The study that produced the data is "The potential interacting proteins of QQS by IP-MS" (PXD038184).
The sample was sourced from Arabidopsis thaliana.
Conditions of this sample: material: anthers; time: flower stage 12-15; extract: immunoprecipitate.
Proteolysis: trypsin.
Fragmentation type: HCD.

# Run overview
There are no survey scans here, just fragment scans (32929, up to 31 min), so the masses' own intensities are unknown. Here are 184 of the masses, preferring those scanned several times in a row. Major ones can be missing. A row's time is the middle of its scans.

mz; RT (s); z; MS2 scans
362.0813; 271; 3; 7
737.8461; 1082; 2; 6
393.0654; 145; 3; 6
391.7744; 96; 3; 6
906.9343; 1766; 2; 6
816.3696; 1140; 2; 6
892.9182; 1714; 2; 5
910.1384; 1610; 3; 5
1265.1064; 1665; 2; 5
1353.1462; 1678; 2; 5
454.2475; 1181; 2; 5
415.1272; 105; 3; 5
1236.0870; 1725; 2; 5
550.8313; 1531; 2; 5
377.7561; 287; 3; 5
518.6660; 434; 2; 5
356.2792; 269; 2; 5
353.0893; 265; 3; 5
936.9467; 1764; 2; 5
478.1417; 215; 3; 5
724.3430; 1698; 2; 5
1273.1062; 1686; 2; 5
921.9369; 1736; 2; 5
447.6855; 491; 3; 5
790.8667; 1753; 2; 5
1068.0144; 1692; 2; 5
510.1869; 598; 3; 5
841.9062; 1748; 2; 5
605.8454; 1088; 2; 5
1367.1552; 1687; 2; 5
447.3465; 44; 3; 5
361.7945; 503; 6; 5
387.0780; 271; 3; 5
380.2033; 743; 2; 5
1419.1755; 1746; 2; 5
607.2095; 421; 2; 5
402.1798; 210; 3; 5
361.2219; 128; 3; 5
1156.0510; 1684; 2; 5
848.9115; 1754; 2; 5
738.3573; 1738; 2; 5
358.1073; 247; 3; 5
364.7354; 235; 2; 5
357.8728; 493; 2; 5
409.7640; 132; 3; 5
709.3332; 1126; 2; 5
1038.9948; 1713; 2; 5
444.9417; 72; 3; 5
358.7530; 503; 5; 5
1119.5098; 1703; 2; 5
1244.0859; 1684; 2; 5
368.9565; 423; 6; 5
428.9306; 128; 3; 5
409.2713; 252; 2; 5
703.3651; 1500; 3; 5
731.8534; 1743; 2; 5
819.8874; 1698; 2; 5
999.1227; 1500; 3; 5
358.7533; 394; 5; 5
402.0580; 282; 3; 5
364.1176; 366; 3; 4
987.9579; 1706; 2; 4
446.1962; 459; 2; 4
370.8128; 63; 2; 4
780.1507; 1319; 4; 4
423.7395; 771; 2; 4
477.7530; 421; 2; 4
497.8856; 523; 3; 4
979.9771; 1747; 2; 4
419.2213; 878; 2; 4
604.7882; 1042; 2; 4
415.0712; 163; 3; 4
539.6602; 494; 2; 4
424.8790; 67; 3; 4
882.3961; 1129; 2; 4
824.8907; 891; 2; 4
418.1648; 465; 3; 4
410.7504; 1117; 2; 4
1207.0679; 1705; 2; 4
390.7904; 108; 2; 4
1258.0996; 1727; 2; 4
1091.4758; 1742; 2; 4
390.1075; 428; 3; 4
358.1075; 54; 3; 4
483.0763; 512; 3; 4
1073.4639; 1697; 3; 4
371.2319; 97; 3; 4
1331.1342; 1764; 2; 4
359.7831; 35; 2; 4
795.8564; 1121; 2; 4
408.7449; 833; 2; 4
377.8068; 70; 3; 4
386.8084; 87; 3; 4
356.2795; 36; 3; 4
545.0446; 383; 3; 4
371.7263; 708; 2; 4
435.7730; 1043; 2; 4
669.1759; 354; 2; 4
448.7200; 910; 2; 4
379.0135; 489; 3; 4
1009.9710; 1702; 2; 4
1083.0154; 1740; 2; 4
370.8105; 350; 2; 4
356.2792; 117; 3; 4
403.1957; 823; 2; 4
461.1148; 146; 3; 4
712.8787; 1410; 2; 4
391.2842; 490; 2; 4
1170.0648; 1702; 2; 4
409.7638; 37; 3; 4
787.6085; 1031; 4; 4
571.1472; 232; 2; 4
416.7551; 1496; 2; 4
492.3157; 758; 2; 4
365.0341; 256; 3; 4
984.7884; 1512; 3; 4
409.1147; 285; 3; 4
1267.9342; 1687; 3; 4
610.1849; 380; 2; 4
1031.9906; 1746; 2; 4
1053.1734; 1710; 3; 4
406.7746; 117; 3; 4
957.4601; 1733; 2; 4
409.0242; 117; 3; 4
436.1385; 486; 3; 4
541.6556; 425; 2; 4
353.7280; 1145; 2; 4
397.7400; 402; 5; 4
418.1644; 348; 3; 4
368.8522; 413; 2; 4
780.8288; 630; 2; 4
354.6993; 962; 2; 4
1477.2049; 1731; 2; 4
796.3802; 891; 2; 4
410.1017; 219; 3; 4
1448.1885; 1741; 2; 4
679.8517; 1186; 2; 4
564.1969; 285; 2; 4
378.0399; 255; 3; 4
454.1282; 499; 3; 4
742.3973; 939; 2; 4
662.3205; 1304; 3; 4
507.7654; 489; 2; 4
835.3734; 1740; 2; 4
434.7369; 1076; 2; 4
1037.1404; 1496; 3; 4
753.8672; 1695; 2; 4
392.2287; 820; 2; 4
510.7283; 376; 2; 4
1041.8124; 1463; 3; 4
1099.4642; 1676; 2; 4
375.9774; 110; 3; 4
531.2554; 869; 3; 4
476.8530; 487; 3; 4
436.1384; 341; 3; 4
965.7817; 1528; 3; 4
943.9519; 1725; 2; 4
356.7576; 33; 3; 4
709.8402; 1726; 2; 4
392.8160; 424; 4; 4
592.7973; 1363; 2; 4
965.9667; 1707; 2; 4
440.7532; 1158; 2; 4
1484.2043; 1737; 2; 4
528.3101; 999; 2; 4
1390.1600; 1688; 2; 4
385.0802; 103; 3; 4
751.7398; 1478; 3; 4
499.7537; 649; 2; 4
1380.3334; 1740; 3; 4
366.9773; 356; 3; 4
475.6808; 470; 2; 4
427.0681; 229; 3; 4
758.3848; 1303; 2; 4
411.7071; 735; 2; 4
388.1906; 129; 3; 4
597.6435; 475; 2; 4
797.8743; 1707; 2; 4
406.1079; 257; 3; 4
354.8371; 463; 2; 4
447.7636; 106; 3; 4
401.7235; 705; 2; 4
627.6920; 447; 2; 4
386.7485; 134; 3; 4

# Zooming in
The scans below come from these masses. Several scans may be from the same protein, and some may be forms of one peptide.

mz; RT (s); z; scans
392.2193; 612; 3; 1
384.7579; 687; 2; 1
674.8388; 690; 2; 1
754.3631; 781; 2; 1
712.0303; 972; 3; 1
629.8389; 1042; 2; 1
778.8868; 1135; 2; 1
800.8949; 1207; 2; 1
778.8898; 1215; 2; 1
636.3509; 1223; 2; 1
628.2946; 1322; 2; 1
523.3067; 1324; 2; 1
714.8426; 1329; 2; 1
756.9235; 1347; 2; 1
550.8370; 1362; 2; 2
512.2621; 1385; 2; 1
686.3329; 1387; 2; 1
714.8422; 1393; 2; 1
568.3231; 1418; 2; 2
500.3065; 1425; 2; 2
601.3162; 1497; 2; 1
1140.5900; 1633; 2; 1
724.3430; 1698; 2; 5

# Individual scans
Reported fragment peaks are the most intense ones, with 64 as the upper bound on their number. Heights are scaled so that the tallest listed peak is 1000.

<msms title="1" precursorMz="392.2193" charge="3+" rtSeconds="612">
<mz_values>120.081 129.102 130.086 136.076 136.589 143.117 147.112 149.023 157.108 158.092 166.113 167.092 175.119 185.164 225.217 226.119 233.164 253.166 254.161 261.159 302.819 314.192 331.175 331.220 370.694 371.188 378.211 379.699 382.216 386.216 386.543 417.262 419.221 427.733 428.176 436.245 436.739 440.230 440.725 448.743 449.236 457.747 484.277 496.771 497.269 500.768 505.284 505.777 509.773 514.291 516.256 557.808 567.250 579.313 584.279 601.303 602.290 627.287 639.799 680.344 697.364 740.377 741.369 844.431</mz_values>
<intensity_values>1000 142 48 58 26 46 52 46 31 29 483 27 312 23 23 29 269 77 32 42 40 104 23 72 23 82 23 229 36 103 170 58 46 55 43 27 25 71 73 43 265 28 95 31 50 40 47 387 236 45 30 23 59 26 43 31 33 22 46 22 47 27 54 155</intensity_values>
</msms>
Interpreted peaks:
immonium F	120.081
y1-H2O	157.108
y1-NH3	158.092
y2 2+	166.113
y1	175.119
internal PQ	226.119
a2	233.164
internal RP	254.161
b2	261.159
y2-NH3	314.192
y5 2+	331.175
y2	331.220
y6-H2O 2+	370.694
y6-NH3 2+	371.188
y6 2+	379.699
precursor-H2O 3+	386.216
precursor-NH3 3+	386.543
b3	417.262
internal PQSD	428.176
y7-H2O 2+	448.743
y7-NH3 2+	449.236
y7 2+	457.747
b8 2+	500.768
y8-H2O 2+	505.284
y8-NH3 2+	505.777
y8 2+	514.291
y4-NH3	516.256
internal PQSDR	584.279
y6-H2O	740.377
y6-NH3	741.369
b7	844.431
Ranking:
#1 FIRPQSDRR 0.99
Source protein: Large ribosomal subunit protein eL32z (RPL32A, P49211) (or a close relative)

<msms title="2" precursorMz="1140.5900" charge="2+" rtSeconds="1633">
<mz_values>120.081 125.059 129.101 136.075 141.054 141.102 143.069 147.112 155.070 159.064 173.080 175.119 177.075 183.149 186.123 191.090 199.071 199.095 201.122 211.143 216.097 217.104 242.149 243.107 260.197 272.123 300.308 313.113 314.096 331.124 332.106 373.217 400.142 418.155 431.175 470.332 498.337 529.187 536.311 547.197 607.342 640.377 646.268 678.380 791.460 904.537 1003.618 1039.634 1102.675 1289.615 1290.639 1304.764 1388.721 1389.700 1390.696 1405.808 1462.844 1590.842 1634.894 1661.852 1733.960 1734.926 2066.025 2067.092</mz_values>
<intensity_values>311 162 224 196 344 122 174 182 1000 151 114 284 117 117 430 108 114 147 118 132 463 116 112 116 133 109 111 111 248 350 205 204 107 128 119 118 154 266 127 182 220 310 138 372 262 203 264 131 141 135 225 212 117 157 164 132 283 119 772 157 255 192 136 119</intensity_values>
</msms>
Interpreted peaks:
immonium F	120.081
y1-H2O	129.101
y1	147.112
b2-NH3	199.071
internal TV	201.122
b2	216.097
y2	260.197
internal VGD	272.123
b3-H2O	313.113
b3-NH3	314.096
b3	331.124
internal DSE	332.106
b4-H2O	400.142
b4	418.155
internal DSEV	431.175
b5-H2O	529.187
y4	536.311
b5	547.197
y5	607.342
b6	646.268
y6	678.380
y7	791.460
y8	904.537
y9	1003.618
y10	1102.675
y12	1304.764
y13	1405.808
y14	1462.844
y16	1634.894
y17	1733.960
Ranking:
#1 SQDSEVGDGTTTVVLLAAEFLK 0.90
Source protein: T-complex protein 1 subunit eta (CCT7, Q9SF16)

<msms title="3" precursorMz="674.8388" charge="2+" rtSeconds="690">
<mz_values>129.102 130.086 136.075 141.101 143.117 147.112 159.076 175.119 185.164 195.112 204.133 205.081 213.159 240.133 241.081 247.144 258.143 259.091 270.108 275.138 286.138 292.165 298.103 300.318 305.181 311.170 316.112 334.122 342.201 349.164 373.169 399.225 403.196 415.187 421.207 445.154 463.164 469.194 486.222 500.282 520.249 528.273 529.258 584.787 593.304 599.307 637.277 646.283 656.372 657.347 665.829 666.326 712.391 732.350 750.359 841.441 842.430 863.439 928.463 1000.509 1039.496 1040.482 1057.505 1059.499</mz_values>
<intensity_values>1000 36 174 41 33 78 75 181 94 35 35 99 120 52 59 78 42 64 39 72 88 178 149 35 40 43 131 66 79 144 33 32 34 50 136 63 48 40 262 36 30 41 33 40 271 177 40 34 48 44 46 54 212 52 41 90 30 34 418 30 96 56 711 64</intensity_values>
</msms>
Interpreted peaks:
immonium Y	136.075
y1	175.119
internal KE-H2O	240.133
internal KE	258.143
b2-NH3	275.138
b2	292.165
y2	349.164
b3-H2O	403.196
b3	421.207
y3-NH3	469.194
y3	486.222
y8-H2O 2+	520.249
y8 2+	529.258
y9-NH3 2+	584.787
y9 2+	593.304
y4	599.307
b5	637.277
precursor-H2O 2+	665.829
precursor-NH3 2+	666.326
y5	712.391
b6-H2O	732.350
b6	750.359
y6	841.441
y7	928.463
b8	1000.509
y8-H2O	1039.496
y8-NH3	1040.482
y8	1057.505
Ranking:
#1 YKESELIHC(pam)R 0.90
Source protein: Chlorophyll a-b binding protein 6, chloroplastic (LHCA1, Q01667)

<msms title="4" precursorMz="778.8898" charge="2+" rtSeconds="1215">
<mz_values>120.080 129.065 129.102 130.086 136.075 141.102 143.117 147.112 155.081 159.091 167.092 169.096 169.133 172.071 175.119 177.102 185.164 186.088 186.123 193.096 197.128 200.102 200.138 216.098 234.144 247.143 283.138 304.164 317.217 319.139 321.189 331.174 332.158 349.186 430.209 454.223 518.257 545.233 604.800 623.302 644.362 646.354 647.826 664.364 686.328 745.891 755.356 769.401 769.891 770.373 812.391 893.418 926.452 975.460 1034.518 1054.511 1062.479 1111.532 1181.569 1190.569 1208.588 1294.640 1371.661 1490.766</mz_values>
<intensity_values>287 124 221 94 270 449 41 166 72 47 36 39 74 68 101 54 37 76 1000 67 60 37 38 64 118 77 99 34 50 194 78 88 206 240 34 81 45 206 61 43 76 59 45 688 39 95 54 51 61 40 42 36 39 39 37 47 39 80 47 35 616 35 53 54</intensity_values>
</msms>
Interpreted peaks:
immonium F	120.080
internal GA	129.065
y1-H2O	129.102
y1-NH3	130.086
immonium Y	136.075
y1	147.112
internal PG	155.081
internal GGA	186.088
b1	186.123
y2	234.144
internal PGGA	283.138
a2	321.189
b2-H2O	331.174
b2-NH3	332.158
b2	349.186
internal PGGAF	430.209
y4	454.223
internal PLGYS	518.257
internal PGGAFD	545.233
y12 2+	604.800
y6-H2O	646.354
y6	664.364
y13 2+	686.328
precursor-H2O 2+	769.891
precursor-NH3 2+	770.373
b8	893.418
y8	926.452
y10	1054.511
y11	1111.532
y12-H2O	1190.569
y12	1208.588
y13	1371.661
Ranking:
#1 (cam)-KYPGGAFDPLGYSK 0.85
Source protein: Chlorophyll a-b binding protein 6, chloroplastic (LHCA1, Q01667)

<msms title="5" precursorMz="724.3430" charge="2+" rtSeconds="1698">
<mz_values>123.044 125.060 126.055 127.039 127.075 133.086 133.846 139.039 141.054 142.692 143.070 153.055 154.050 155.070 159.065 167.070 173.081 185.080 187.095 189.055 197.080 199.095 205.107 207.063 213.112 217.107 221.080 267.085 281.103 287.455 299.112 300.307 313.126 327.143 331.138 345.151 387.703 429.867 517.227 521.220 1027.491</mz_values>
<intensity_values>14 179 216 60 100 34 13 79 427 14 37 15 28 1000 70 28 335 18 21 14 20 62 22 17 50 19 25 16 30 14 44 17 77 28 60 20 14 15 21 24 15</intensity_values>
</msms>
Interpreted peaks: no ion series assigned
Ranking: no peptide assigned

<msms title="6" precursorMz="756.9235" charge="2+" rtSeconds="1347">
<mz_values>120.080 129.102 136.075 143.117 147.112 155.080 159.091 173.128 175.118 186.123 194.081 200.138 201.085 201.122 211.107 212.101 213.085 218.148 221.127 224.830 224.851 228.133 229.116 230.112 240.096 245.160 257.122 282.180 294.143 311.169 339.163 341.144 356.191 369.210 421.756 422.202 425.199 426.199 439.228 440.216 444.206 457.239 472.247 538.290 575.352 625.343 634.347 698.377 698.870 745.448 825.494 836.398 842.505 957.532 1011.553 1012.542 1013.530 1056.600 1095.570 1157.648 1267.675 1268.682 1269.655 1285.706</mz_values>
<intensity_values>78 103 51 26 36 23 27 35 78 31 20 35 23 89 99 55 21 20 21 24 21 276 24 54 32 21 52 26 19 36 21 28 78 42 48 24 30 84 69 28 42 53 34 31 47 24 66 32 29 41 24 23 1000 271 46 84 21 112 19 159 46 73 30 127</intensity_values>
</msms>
Interpreted peaks:
internal PG	155.080
internal TV-CO	173.128
y1	175.118
a2	200.138
internal TV	201.122
b2-NH3	211.107
internal QT-H2O	212.101
internal DP	213.085
b2	228.133
internal QT	230.112
internal QQ	257.122
b3-NH3	339.163
b3	356.191
internal PGLT	369.210
y8 2+	421.756
b4-H2O	439.228
b4-NH3	440.216
internal QTVD	444.206
b4	457.239
b5-H2O	538.290
y5	575.352
y12-H2O 2+	634.347
y13-H2O 2+	698.377
y13-NH3 2+	698.870
y7	745.448
y8	842.505
y9	957.532
y10	1056.600
y11	1157.648
y12-NH3	1268.682
y12	1285.706
Ranking:
#1 VQQTVDPGLTSLVR 0.99
Source protein: hypothetical protein (At3g55290, A0A654FFZ1)

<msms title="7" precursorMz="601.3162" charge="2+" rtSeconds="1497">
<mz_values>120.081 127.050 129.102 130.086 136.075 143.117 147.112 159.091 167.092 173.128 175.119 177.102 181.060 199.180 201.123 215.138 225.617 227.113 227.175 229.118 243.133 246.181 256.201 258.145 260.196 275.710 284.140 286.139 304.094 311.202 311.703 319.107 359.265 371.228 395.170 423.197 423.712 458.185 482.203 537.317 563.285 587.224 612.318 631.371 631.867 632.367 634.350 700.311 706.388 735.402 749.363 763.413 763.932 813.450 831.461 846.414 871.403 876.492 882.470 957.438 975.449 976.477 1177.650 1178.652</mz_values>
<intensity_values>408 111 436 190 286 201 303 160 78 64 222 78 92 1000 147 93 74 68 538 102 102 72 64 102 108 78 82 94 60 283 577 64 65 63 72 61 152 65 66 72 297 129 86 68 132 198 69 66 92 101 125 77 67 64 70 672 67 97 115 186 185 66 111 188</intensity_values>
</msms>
Interpreted peaks:
y1-H2O	129.102
y1-NH3	130.086
y1	147.112
immonium W	159.091
a2	199.180
b2	227.175
y2	260.196
y3-H2O	371.228
y6 2+	423.712
internal PWC(pam)	458.185
y4	563.285
internal EPWC(pam)	587.224
internal PWC(pam)EL	700.311
y5	749.363
y6	846.414
y7-H2O	957.438
y7	975.449
Ranking:
#1 LLEPWC(pam)ELK 0.75
Source protein: hypothetical protein (At3g55290, A0A654FFZ1), if the peptide is right

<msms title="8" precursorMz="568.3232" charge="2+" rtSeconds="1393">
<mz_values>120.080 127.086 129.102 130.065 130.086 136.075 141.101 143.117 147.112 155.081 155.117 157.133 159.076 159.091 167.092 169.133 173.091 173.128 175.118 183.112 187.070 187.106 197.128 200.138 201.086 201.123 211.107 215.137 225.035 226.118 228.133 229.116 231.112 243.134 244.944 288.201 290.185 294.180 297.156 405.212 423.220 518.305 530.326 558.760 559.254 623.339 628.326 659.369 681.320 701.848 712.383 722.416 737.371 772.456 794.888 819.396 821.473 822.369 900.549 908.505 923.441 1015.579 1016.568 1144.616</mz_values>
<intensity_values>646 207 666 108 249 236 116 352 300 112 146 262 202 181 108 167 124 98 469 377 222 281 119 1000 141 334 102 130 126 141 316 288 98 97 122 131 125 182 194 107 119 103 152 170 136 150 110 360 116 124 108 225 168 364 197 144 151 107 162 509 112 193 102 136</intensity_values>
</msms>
Interpreted peaks:
immonium F	120.080
y1-H2O	129.102
y1-NH3	130.086
y1	147.112
a2	200.138
b2-NH3	211.107
b2	228.133
y2	294.180
b3-H2O	297.156
y3-H2O	405.212
y3	423.220
y5	623.339
y7	821.473
y8	908.505
Ranking:
#1 NLSVVTVEFK 0.99
Source protein: hypothetical protein (AT9943_LOCUS14189, A0A7G2EWN0)

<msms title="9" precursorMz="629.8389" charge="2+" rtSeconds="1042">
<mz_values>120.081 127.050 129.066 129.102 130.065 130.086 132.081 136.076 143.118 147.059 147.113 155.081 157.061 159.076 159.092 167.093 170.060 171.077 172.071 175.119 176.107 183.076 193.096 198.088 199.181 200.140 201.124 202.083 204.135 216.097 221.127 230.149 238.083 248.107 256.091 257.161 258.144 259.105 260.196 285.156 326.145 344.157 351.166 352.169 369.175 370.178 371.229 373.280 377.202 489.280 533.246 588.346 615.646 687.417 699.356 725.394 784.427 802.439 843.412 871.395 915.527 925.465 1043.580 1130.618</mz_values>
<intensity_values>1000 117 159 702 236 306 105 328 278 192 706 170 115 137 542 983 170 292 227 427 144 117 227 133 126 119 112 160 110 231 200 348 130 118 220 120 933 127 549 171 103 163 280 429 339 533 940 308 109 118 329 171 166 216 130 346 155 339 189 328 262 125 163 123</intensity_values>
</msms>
Interpreted peaks:
b1	129.066
y1	175.119
b2-H2O	198.088
b2	216.097
b3-H2O	326.145
b3	344.157
y4	489.280
y5	588.346
y6	687.417
y7-H2O	784.427
y7	802.439
y8	915.527
y9	1043.580
y10	1130.618
Ranking:
#1 (cam)-ASQLDVVVTNR 0.85
Source protein: Large ribosomal subunit protein eL32z (RPL32A, P49211)

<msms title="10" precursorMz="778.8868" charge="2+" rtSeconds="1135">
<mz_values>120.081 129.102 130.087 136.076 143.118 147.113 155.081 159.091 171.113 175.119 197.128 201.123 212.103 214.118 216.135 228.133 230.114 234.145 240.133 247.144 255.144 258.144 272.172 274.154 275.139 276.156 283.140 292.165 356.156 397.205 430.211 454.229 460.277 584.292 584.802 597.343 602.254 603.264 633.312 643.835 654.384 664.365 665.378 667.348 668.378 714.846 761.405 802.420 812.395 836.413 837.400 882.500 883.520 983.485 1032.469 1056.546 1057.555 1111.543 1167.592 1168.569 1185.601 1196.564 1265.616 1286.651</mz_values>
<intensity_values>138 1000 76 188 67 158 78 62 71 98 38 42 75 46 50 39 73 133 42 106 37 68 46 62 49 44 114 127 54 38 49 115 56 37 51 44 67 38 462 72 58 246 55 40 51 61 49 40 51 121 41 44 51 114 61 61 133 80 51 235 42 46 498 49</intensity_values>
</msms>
The same precursor as scan 4. A modification may sit on another residue here, which would move the fragments between the two sites. The peaks in common include that scan's y1, y2, y4 and y6.
Interpreted peaks:
immonium F	120.081
y1-H2O	129.102
y1-NH3	130.087
immonium Y	136.076
internal LG-CO	143.118
y1	147.113
internal PG	155.081
internal LG	171.113
internal PGG	212.103
y2-H2O	216.135
y2	234.145
b2-H2O	274.154
b2-NH3	275.139
internal PGGA	283.140
b2	292.165
y3	397.205
internal PGGAF	430.211
y4	454.229
internal PGGAFD(cam)	602.254
y12 2+	633.312
y6	664.365
y13 2+	714.846
y7	836.413
y8	983.485
y10	1111.543
y11	1168.569
y12	1265.616
Ranking:
#1 KYPGGAFD(cam)PLGYSK 0.90
Source protein: Chlorophyll a-b binding protein 6, chloroplastic (LHCA1, Q01667)

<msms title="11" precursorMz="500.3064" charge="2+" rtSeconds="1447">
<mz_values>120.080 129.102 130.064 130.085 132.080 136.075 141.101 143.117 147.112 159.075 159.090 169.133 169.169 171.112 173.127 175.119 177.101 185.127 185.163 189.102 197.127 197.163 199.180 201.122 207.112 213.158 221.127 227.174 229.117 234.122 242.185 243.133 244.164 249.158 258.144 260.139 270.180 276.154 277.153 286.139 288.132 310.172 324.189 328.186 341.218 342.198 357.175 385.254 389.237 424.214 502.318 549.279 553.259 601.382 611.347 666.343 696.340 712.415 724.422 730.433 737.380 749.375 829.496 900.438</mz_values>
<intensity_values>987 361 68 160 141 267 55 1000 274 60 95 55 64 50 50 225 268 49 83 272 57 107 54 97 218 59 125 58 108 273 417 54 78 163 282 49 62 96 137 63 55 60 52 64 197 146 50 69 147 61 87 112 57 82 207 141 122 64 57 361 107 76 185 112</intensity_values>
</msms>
Interpreted peaks:
y1-H2O	129.102
y1-NH3	130.085
a1	143.117
y1	147.112
b1	171.112
a2	242.185
y2-H2O	258.144
b2	270.180
y2	276.154
internal VEV-H2O	310.172
internal EVL-H2O	324.189
internal VEV	328.186
internal EVL	342.198
y3	389.237
y4	502.318
y5	601.382
y6-H2O	712.415
y6	730.433
y7	829.496
Ranking:
#1 (cam)-LVEVLLEK 0.85
Source protein: ATP-dependent zinc metalloprotease FTSH 2, chloroplastic (FTSH2, O80860)

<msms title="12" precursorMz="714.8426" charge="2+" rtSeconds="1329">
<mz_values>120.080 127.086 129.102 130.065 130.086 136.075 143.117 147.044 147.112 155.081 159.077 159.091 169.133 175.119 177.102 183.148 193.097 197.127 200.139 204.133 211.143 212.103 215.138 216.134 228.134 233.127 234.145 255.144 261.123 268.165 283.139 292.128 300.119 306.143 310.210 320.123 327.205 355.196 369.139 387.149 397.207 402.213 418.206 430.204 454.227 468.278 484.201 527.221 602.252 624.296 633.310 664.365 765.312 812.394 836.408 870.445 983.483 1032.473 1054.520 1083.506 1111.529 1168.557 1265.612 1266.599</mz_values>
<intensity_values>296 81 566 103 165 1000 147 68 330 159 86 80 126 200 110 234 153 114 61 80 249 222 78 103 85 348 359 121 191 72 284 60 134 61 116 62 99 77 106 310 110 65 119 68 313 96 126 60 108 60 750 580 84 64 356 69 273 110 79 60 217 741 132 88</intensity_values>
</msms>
Compared with scan 10, the neutral mass is about 128.09 Da lighter. The peaks in common include that scan's y4, y6, y7, y8, y10, y11, y12 and y12 2+.
Interpreted peaks:
immonium F	120.080
internal PG-CO	127.086
y1-H2O	129.102
y1-NH3	130.086
immonium Y	136.075
y1	147.112
internal PG	155.081
internal PL-CO	183.148
internal PL	211.143
internal PGG	212.103
y2-H2O	216.134
a2	233.127
y2	234.145
b2	261.123
internal PLG	268.165
internal PGGA	283.139
internal FD(cam)-CO	292.128
internal FD(cam)	320.123
y3	397.207
internal PGGAF	430.204
y4	454.227
internal PGGAFD(cam)	602.252
y12-H2O 2+	624.296
y12 2+	633.310
y6	664.365
b7	765.312
y7	836.408
y8	983.483
b10	1032.473
y9	1054.520
y10	1111.529
y11	1168.557
y12	1265.612
Ranking:
#1 YPGGAFD(cam)PLGYSK 0.90
Source protein: Chlorophyll a-b binding protein 6, chloroplastic (LHCA1, Q01667)

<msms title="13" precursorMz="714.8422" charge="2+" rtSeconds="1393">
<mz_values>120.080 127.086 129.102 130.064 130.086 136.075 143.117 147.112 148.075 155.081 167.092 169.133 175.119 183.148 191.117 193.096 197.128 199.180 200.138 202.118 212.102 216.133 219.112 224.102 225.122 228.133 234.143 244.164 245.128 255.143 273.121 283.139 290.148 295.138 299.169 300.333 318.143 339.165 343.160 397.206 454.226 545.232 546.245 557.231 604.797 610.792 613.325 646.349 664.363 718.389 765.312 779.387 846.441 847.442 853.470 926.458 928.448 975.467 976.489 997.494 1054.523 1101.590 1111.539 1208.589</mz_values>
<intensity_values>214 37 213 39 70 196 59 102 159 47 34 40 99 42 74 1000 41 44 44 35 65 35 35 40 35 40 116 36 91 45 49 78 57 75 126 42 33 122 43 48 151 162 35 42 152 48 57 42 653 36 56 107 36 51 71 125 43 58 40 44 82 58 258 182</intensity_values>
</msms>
Same precursor as scan 12. A modification may sit on another residue here, which would move the fragments between the two sites. The peaks in common include that scan's b7, y1, y2, y3, y4 and y6.
Interpreted peaks:
immonium F	120.080
internal PG-CO	127.086
y1-H2O	129.102
y1-NH3	130.086
immonium Y	136.075
y1	147.112
internal PG	155.081
internal AF-CO	191.117
a1	193.096
internal PGG	212.102
y2-H2O	216.133
internal AF	219.112
y2	234.143
internal PGGA	283.139
a2	290.148
b2	318.143
y3	397.206
y4	454.226
internal PGGAFD	545.232
y12 2+	604.797
y6-H2O	646.349
y6	664.363
b7	765.312
y7	779.387
y8	926.458
y9	997.494
y10	1054.523
y11	1111.539
y12	1208.589
Ranking:
#1 (cam)-YPGGAFDPLGYSK 0.85
Source protein: Chlorophyll a-b binding protein 6, chloroplastic (LHCA1, Q01667)

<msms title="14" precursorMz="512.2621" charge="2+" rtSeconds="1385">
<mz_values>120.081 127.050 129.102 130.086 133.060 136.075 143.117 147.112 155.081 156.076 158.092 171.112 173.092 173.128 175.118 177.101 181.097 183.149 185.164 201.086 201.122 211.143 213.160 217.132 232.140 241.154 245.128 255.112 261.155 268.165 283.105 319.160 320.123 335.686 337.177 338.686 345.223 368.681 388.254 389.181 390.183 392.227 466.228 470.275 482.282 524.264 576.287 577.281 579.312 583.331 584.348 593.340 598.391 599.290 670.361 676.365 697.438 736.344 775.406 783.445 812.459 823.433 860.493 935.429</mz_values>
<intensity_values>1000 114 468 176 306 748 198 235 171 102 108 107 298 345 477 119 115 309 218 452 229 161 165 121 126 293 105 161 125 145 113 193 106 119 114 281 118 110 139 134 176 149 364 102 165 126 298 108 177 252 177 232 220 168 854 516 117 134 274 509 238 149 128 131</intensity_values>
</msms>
Interpreted peaks:
immonium F	120.081
y1-H2O	129.102
y1-NH3	130.086
y1	147.112
a2	173.092
b2	201.086
y2	319.160
y5 2+	338.686
y3	466.228
y4	579.312
y5	676.365
y6	823.433
Ranking:
#1 AEFPIFD(cam)K 0.90
Source protein: Probable glutathione peroxidase 2 (GPX2, O04922) (or a close relative)

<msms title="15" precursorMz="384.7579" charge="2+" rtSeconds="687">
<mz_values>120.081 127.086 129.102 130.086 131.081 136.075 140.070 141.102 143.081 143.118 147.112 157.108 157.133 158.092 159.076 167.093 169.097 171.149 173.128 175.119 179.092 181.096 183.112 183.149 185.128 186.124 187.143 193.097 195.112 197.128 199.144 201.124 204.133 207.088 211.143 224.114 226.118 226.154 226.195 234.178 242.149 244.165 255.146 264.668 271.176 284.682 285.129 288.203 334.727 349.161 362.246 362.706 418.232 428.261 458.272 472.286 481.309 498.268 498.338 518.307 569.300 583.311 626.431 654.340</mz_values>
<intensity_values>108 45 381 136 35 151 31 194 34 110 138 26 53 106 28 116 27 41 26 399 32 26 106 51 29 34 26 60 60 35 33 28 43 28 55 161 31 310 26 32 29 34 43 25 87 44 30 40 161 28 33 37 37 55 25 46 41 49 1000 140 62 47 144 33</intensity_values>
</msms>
Interpreted peaks:
y1-H2O	157.108
y1-NH3	158.092
y1	175.119
b2	226.154
y2-NH3	271.176
y2	288.203
b5	481.309
Ranking:
#1 KPAALIR 0.40
Source protein: Serine/threonine-protein kinase Nek2 (NEK2, Q9CAU7), if the peptide is right

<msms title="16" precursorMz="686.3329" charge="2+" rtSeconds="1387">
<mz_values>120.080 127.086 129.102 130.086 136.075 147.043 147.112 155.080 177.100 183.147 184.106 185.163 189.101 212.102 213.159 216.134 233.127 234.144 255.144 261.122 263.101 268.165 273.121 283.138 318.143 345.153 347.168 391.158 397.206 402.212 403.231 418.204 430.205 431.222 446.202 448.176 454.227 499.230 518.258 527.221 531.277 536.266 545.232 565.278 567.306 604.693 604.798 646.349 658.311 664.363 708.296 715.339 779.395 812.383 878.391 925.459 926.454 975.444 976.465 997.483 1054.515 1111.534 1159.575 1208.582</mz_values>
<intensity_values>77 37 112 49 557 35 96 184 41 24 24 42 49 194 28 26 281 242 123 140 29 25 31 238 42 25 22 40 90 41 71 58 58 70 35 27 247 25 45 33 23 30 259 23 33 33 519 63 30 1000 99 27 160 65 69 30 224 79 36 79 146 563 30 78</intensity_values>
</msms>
Against scan 13, this peptide measures about 57.02 Da lighter. The peaks in common include scan 13's y4, y6, y7, y8, y10, y11, y12 and y12 2+. Shifted by that mass: that scan's b2 to 261.122, b7 to 708.296.
Interpreted peaks:
immonium F	120.080
internal PG-CO	127.086
y1-H2O	129.102
y1-NH3	130.086
immonium Y	136.075
y1	147.112
internal PG	155.080
internal PGG	212.102
y2-H2O	216.134
a2	233.127
y2	234.144
b2	261.122
internal FD	263.101
internal PLG	268.165
internal PGGA	283.138
b3	318.143
internal GAFD	391.158
y3	397.206
a5	418.204
internal PGGAF	430.205
b5	446.202
y4	454.227
internal PLGYS	518.258
internal PGGAFD	545.232
y5	567.306
y12 2+	604.798
y6-H2O	646.349
y6	664.363
b7	708.296
y7	779.395
y8	926.454
b10	975.444
y10	1054.515
y11	1111.534
y12	1208.582
Ranking:
#1 YPGGAFDPLGYSK 0.99
Source protein: Chlorophyll a-b binding protein 6, chloroplastic (LHCA1, Q01667)

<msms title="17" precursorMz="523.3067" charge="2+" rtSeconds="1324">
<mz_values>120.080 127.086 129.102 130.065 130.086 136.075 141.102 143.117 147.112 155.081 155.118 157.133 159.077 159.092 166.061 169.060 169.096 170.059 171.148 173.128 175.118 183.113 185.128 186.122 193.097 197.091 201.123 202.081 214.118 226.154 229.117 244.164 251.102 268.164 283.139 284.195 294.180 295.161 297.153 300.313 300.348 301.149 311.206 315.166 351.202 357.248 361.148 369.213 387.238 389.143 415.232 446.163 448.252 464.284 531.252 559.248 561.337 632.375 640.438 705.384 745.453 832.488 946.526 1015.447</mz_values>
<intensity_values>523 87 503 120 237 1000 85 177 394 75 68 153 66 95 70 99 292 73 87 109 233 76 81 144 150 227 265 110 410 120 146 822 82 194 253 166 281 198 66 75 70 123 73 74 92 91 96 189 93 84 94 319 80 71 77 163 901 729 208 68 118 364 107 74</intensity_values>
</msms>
Interpreted peaks:
immonium F	120.080
y1-H2O	129.102
y1-NH3	130.086
y1	147.112
a2	186.122
b2-NH3	197.091
b2	214.118
internal PGL	268.164
b3-H2O	283.139
y2	294.180
internal NSI-H2O	297.153
b3	301.149
internal NSI	315.166
internal SIAP	369.213
internal PGLF	415.232
y4	464.284
y5	561.337
y6	632.375
y7	745.453
y8	832.488
y9	946.526
Ranking:
#1 VNSIAPGLFK 0.70
#2 VNSIAPGIFK 0.25
Source protein: hypothetical protein (At3g55290, A0A654FFZ1)

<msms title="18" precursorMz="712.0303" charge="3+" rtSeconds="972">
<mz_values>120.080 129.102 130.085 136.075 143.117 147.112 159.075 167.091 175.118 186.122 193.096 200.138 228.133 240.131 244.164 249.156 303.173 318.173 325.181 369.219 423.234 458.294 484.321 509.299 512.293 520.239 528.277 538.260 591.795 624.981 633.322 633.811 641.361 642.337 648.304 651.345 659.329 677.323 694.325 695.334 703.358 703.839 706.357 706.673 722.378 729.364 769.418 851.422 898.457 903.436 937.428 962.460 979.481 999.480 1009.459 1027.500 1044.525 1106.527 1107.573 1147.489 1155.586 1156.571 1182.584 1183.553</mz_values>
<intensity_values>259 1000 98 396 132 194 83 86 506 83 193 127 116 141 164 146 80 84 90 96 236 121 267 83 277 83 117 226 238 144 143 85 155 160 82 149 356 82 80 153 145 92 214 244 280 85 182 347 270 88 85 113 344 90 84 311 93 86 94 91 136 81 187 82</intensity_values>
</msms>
Interpreted peaks:
immonium F	120.080
y1	175.118
y3	423.234
b4	528.277
y4	538.260
b10-H2O 2+	633.322
b10-NH3 2+	633.811
b5	641.361
b10 2+	642.337
y5	651.345
precursor-NH3 3+	706.357
y6	722.378
b6	769.418
y7	851.422
b7	898.457
y8-NH3	962.460
y8	979.481
b8	1027.500
y9	1107.573
b9	1155.586
Ranking:
#1 IREEIQEEKQEAIDTFR 0.99
Source protein: hypothetical protein (AT9943_LOCUS12349, A0A7G2ETK8)

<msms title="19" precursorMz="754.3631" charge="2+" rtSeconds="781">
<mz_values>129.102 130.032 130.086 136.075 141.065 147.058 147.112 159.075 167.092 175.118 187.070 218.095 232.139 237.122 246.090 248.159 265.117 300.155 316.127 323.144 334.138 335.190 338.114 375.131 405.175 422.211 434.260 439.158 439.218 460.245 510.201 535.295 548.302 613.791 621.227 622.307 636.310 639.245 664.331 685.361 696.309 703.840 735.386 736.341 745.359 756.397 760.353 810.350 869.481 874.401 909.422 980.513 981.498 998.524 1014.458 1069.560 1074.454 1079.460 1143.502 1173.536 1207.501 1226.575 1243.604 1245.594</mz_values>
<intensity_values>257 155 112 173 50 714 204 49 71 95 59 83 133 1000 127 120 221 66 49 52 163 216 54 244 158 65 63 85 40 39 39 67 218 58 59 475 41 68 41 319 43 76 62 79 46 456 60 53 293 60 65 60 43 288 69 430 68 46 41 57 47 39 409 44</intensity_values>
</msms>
Interpreted peaks:
y1-H2O	129.102
y1-NH3	130.086
immonium Y	136.075
y1	147.112
internal C(pam)A-CO	218.095
a2	237.122
internal C(pam)A	246.090
y2	248.159
b2	265.117
internal AHN	323.144
y3	335.190
internal YC(pam)	338.114
internal C(pam)AE	375.131
internal AHNV	422.211
y4	434.260
b3	439.158
b4	510.201
y5	548.302
y11-NH3 2+	613.791
b5-H2O	621.227
y11 2+	622.307
b5	639.245
y6	685.361
y12 2+	703.840
precursor-H2O 2+	745.359
y7	756.397
y8	869.481
y9-H2O	980.513
y9-NH3	981.498
y9	998.524
y10	1069.560
b9	1074.454
b10	1173.536
y11-NH3	1226.575
y11	1243.604
Ranking:
#1 TYC(pam)AEIAHNVSTK 0.90
Source protein: Large ribosomal subunit protein eL32z (RPL32A, P49211)

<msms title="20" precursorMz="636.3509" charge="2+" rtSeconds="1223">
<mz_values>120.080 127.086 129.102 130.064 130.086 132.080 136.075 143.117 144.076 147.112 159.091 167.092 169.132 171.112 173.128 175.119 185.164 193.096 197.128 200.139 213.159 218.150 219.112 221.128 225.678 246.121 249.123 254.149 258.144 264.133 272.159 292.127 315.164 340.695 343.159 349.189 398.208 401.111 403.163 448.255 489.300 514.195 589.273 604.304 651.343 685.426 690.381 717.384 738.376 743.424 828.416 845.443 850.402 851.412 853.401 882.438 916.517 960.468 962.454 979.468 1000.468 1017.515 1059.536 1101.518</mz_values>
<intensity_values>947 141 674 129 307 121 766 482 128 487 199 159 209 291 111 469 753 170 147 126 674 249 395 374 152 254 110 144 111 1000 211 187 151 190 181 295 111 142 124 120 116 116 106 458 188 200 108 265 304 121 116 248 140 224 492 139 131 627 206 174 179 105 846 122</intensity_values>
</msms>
Interpreted peaks:
y1	175.119
a2	185.164
b2	213.159
internal LSN	315.164
internal VDQ	343.159
y5	604.304
y6	717.384
y7-NH3	828.416
y7	845.443
y8	960.468
y9	1059.536
Ranking:
#1 IVVDQLSNIDR 0.99
Source protein: UDP-glycosyltransferase 74E2 (UGT74E2, Q9SYK9)

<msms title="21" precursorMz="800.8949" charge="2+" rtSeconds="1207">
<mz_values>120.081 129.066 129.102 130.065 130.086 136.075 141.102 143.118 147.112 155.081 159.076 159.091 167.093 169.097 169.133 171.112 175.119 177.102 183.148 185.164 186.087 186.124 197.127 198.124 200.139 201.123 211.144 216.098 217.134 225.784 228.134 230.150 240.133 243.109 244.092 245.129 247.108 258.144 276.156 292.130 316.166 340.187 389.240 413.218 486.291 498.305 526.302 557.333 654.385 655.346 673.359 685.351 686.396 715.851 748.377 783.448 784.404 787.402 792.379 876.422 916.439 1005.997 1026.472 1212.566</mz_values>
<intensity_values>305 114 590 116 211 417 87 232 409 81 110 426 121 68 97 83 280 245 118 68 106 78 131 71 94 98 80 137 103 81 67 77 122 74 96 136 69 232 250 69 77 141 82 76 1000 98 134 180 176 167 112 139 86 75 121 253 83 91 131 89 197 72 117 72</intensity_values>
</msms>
Interpreted peaks:
y1-H2O	129.102
y1-NH3	130.086
y1	147.112
immonium W	159.091
b2-NH3	169.097
b2	186.124
y2-H2O	258.144
y2	276.156
internal EIP	340.187
y3	389.240
b6	685.351
precursor-NH3 2+	792.379
y7	916.439
b9	1026.472
Ranking:
#1 KGQEEIPEDWLEK 0.99
Source protein: Alpha-glucan phosphorylase 2, cytosolic (PHS2, Q9SD76)

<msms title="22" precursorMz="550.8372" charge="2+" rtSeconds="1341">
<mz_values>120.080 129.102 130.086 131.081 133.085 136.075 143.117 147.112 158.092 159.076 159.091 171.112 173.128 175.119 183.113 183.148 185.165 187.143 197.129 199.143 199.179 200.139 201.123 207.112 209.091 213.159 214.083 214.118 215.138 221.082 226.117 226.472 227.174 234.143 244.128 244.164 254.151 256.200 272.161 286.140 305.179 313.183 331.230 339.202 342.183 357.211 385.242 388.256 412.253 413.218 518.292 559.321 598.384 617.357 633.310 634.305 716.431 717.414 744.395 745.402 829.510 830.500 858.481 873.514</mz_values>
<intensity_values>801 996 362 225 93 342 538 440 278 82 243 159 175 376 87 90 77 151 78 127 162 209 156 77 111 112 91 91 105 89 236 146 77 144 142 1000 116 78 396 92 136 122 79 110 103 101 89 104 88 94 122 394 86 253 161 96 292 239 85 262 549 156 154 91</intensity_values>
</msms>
Interpreted peaks:
y1-H2O	129.102
y1-NH3	130.086
a1	131.081
y1	147.112
b1	159.076
y2	234.143
a2	244.164
b2-H2O	254.151
b2	272.161
y3	305.179
internal VVN	313.183
b3	385.242
internal VVNV	412.253
y5	518.292
y6	617.357
y7	716.431
y8	829.510
Ranking:
#1 (cam)-TLLVVNVASK 0.80
Source protein: Probable glutathione peroxidase 2 (GPX2, O04922), if the peptide is right

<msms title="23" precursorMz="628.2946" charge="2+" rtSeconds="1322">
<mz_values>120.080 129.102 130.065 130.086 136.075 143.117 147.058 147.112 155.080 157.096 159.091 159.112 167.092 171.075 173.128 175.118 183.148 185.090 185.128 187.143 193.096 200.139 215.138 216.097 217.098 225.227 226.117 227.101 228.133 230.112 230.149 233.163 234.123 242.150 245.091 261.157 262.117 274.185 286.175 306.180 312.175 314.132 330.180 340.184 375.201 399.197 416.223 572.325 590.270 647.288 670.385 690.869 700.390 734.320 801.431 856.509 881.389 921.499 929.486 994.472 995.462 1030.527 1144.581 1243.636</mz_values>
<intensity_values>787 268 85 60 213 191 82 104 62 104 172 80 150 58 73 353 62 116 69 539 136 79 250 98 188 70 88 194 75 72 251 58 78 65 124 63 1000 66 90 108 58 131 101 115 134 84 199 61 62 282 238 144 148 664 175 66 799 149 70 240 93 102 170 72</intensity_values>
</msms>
Interpreted peaks:
immonium F	120.080
internal PS-CO	157.096
y1	175.118
internal PS	185.090
internal NI-CO	200.139
internal NI	228.133
internal IF-CO	233.163
a2	234.123
b2-NH3	245.091
internal IF	261.157
b2	262.117
b3	375.201
y4-NH3	399.197
y4	416.223
y5	590.270
y6	647.288
y7	734.320
y8	881.389
y9	994.472
Ranking:
#1 FNIFSGC(pam)PSGR 0.90
Source protein: T-complex protein 1 subunit eta (CCT7, Q9SF16)

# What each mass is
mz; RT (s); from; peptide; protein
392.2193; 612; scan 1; FIRPQSDRR; RPL32A (or a close relative)
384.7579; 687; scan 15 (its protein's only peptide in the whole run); KPAALIR (only a guess); NEK2, if the peptide is right (rests on one peptide)
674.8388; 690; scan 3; YKESELIHC(pam)R; LHCA1
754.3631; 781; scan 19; TYC(pam)AEIAHNVSTK; RPL32A
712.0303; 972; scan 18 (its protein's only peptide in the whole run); IREEIQEEKQEAIDTFR; hypothetical protein (A0A7G2ETK8) (rests on one peptide)
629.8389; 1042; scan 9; (cam)-ASQLDVVVTNR; RPL32A
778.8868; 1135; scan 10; KYPGGAFD(cam)PLGYSK; LHCA1
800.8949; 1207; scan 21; KGQEEIPEDWLEK; PHS2
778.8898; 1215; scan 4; (cam)-KYPGGAFDPLGYSK; LHCA1
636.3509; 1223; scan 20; IVVDQLSNIDR; UGT74E2
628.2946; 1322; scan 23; FNIFSGC(pam)PSGR; CCT7
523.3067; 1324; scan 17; VNSIAPGLFK (I or L uncertain); hypothetical protein (A0A654FFZ1)
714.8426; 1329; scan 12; YPGGAFD(cam)PLGYSK; LHCA1
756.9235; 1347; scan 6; VQQTVDPGLTSLVR; hypothetical protein (A0A654FFZ1)
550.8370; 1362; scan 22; (cam)-TLLVVNVASK (uncertain); GPX2, if the peptide is right
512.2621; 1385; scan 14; AEFPIFD(cam)K; GPX2 (or a close relative)
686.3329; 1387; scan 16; YPGGAFDPLGYSK; LHCA1
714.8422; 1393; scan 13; (cam)-YPGGAFDPLGYSK; LHCA1
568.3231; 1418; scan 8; NLSVVTVEFK; hypothetical protein (A0A7G2EWN0)
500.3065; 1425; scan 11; (cam)-LVEVLLEK; FTSH2
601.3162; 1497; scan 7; LLEPWC(pam)ELK (uncertain); hypothetical protein (A0A654FFZ1), if the peptide is right
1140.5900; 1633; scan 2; SQDSEVGDGTTTVVLLAAEFLK; CCT7
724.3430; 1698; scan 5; not assigned; -

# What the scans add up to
- Scans 1, 9 and 19: 3 peptides of Large ribosomal subunit protein eL32z (RPL32A, P49211). These scans cover residues 18-26, 92-104 and 113-123 of its 133 residues. 1 of the peptides could also come from a close relative.
- Scans 2 and 23: 2 peptides of T-complex protein 1 subunit eta (CCT7, Q9SF16). These scans cover residues 88-109 and 361-371 of its 557 residues.
- Scans 3, 4, 10, 12, 13 and 16: 3 peptides of Chlorophyll a-b binding protein 6, chloroplastic (LHCA1, Q01667). These scans cover residues 83-92 and 166-179 of its 241 residues.
- Scans 6 and 17: 2 peptides of hypothetical protein (At3g55290, A0A654FFZ1). These scans cover residues 201-210 and 235-248 of its 280 residues. Scan 7 may belong here too.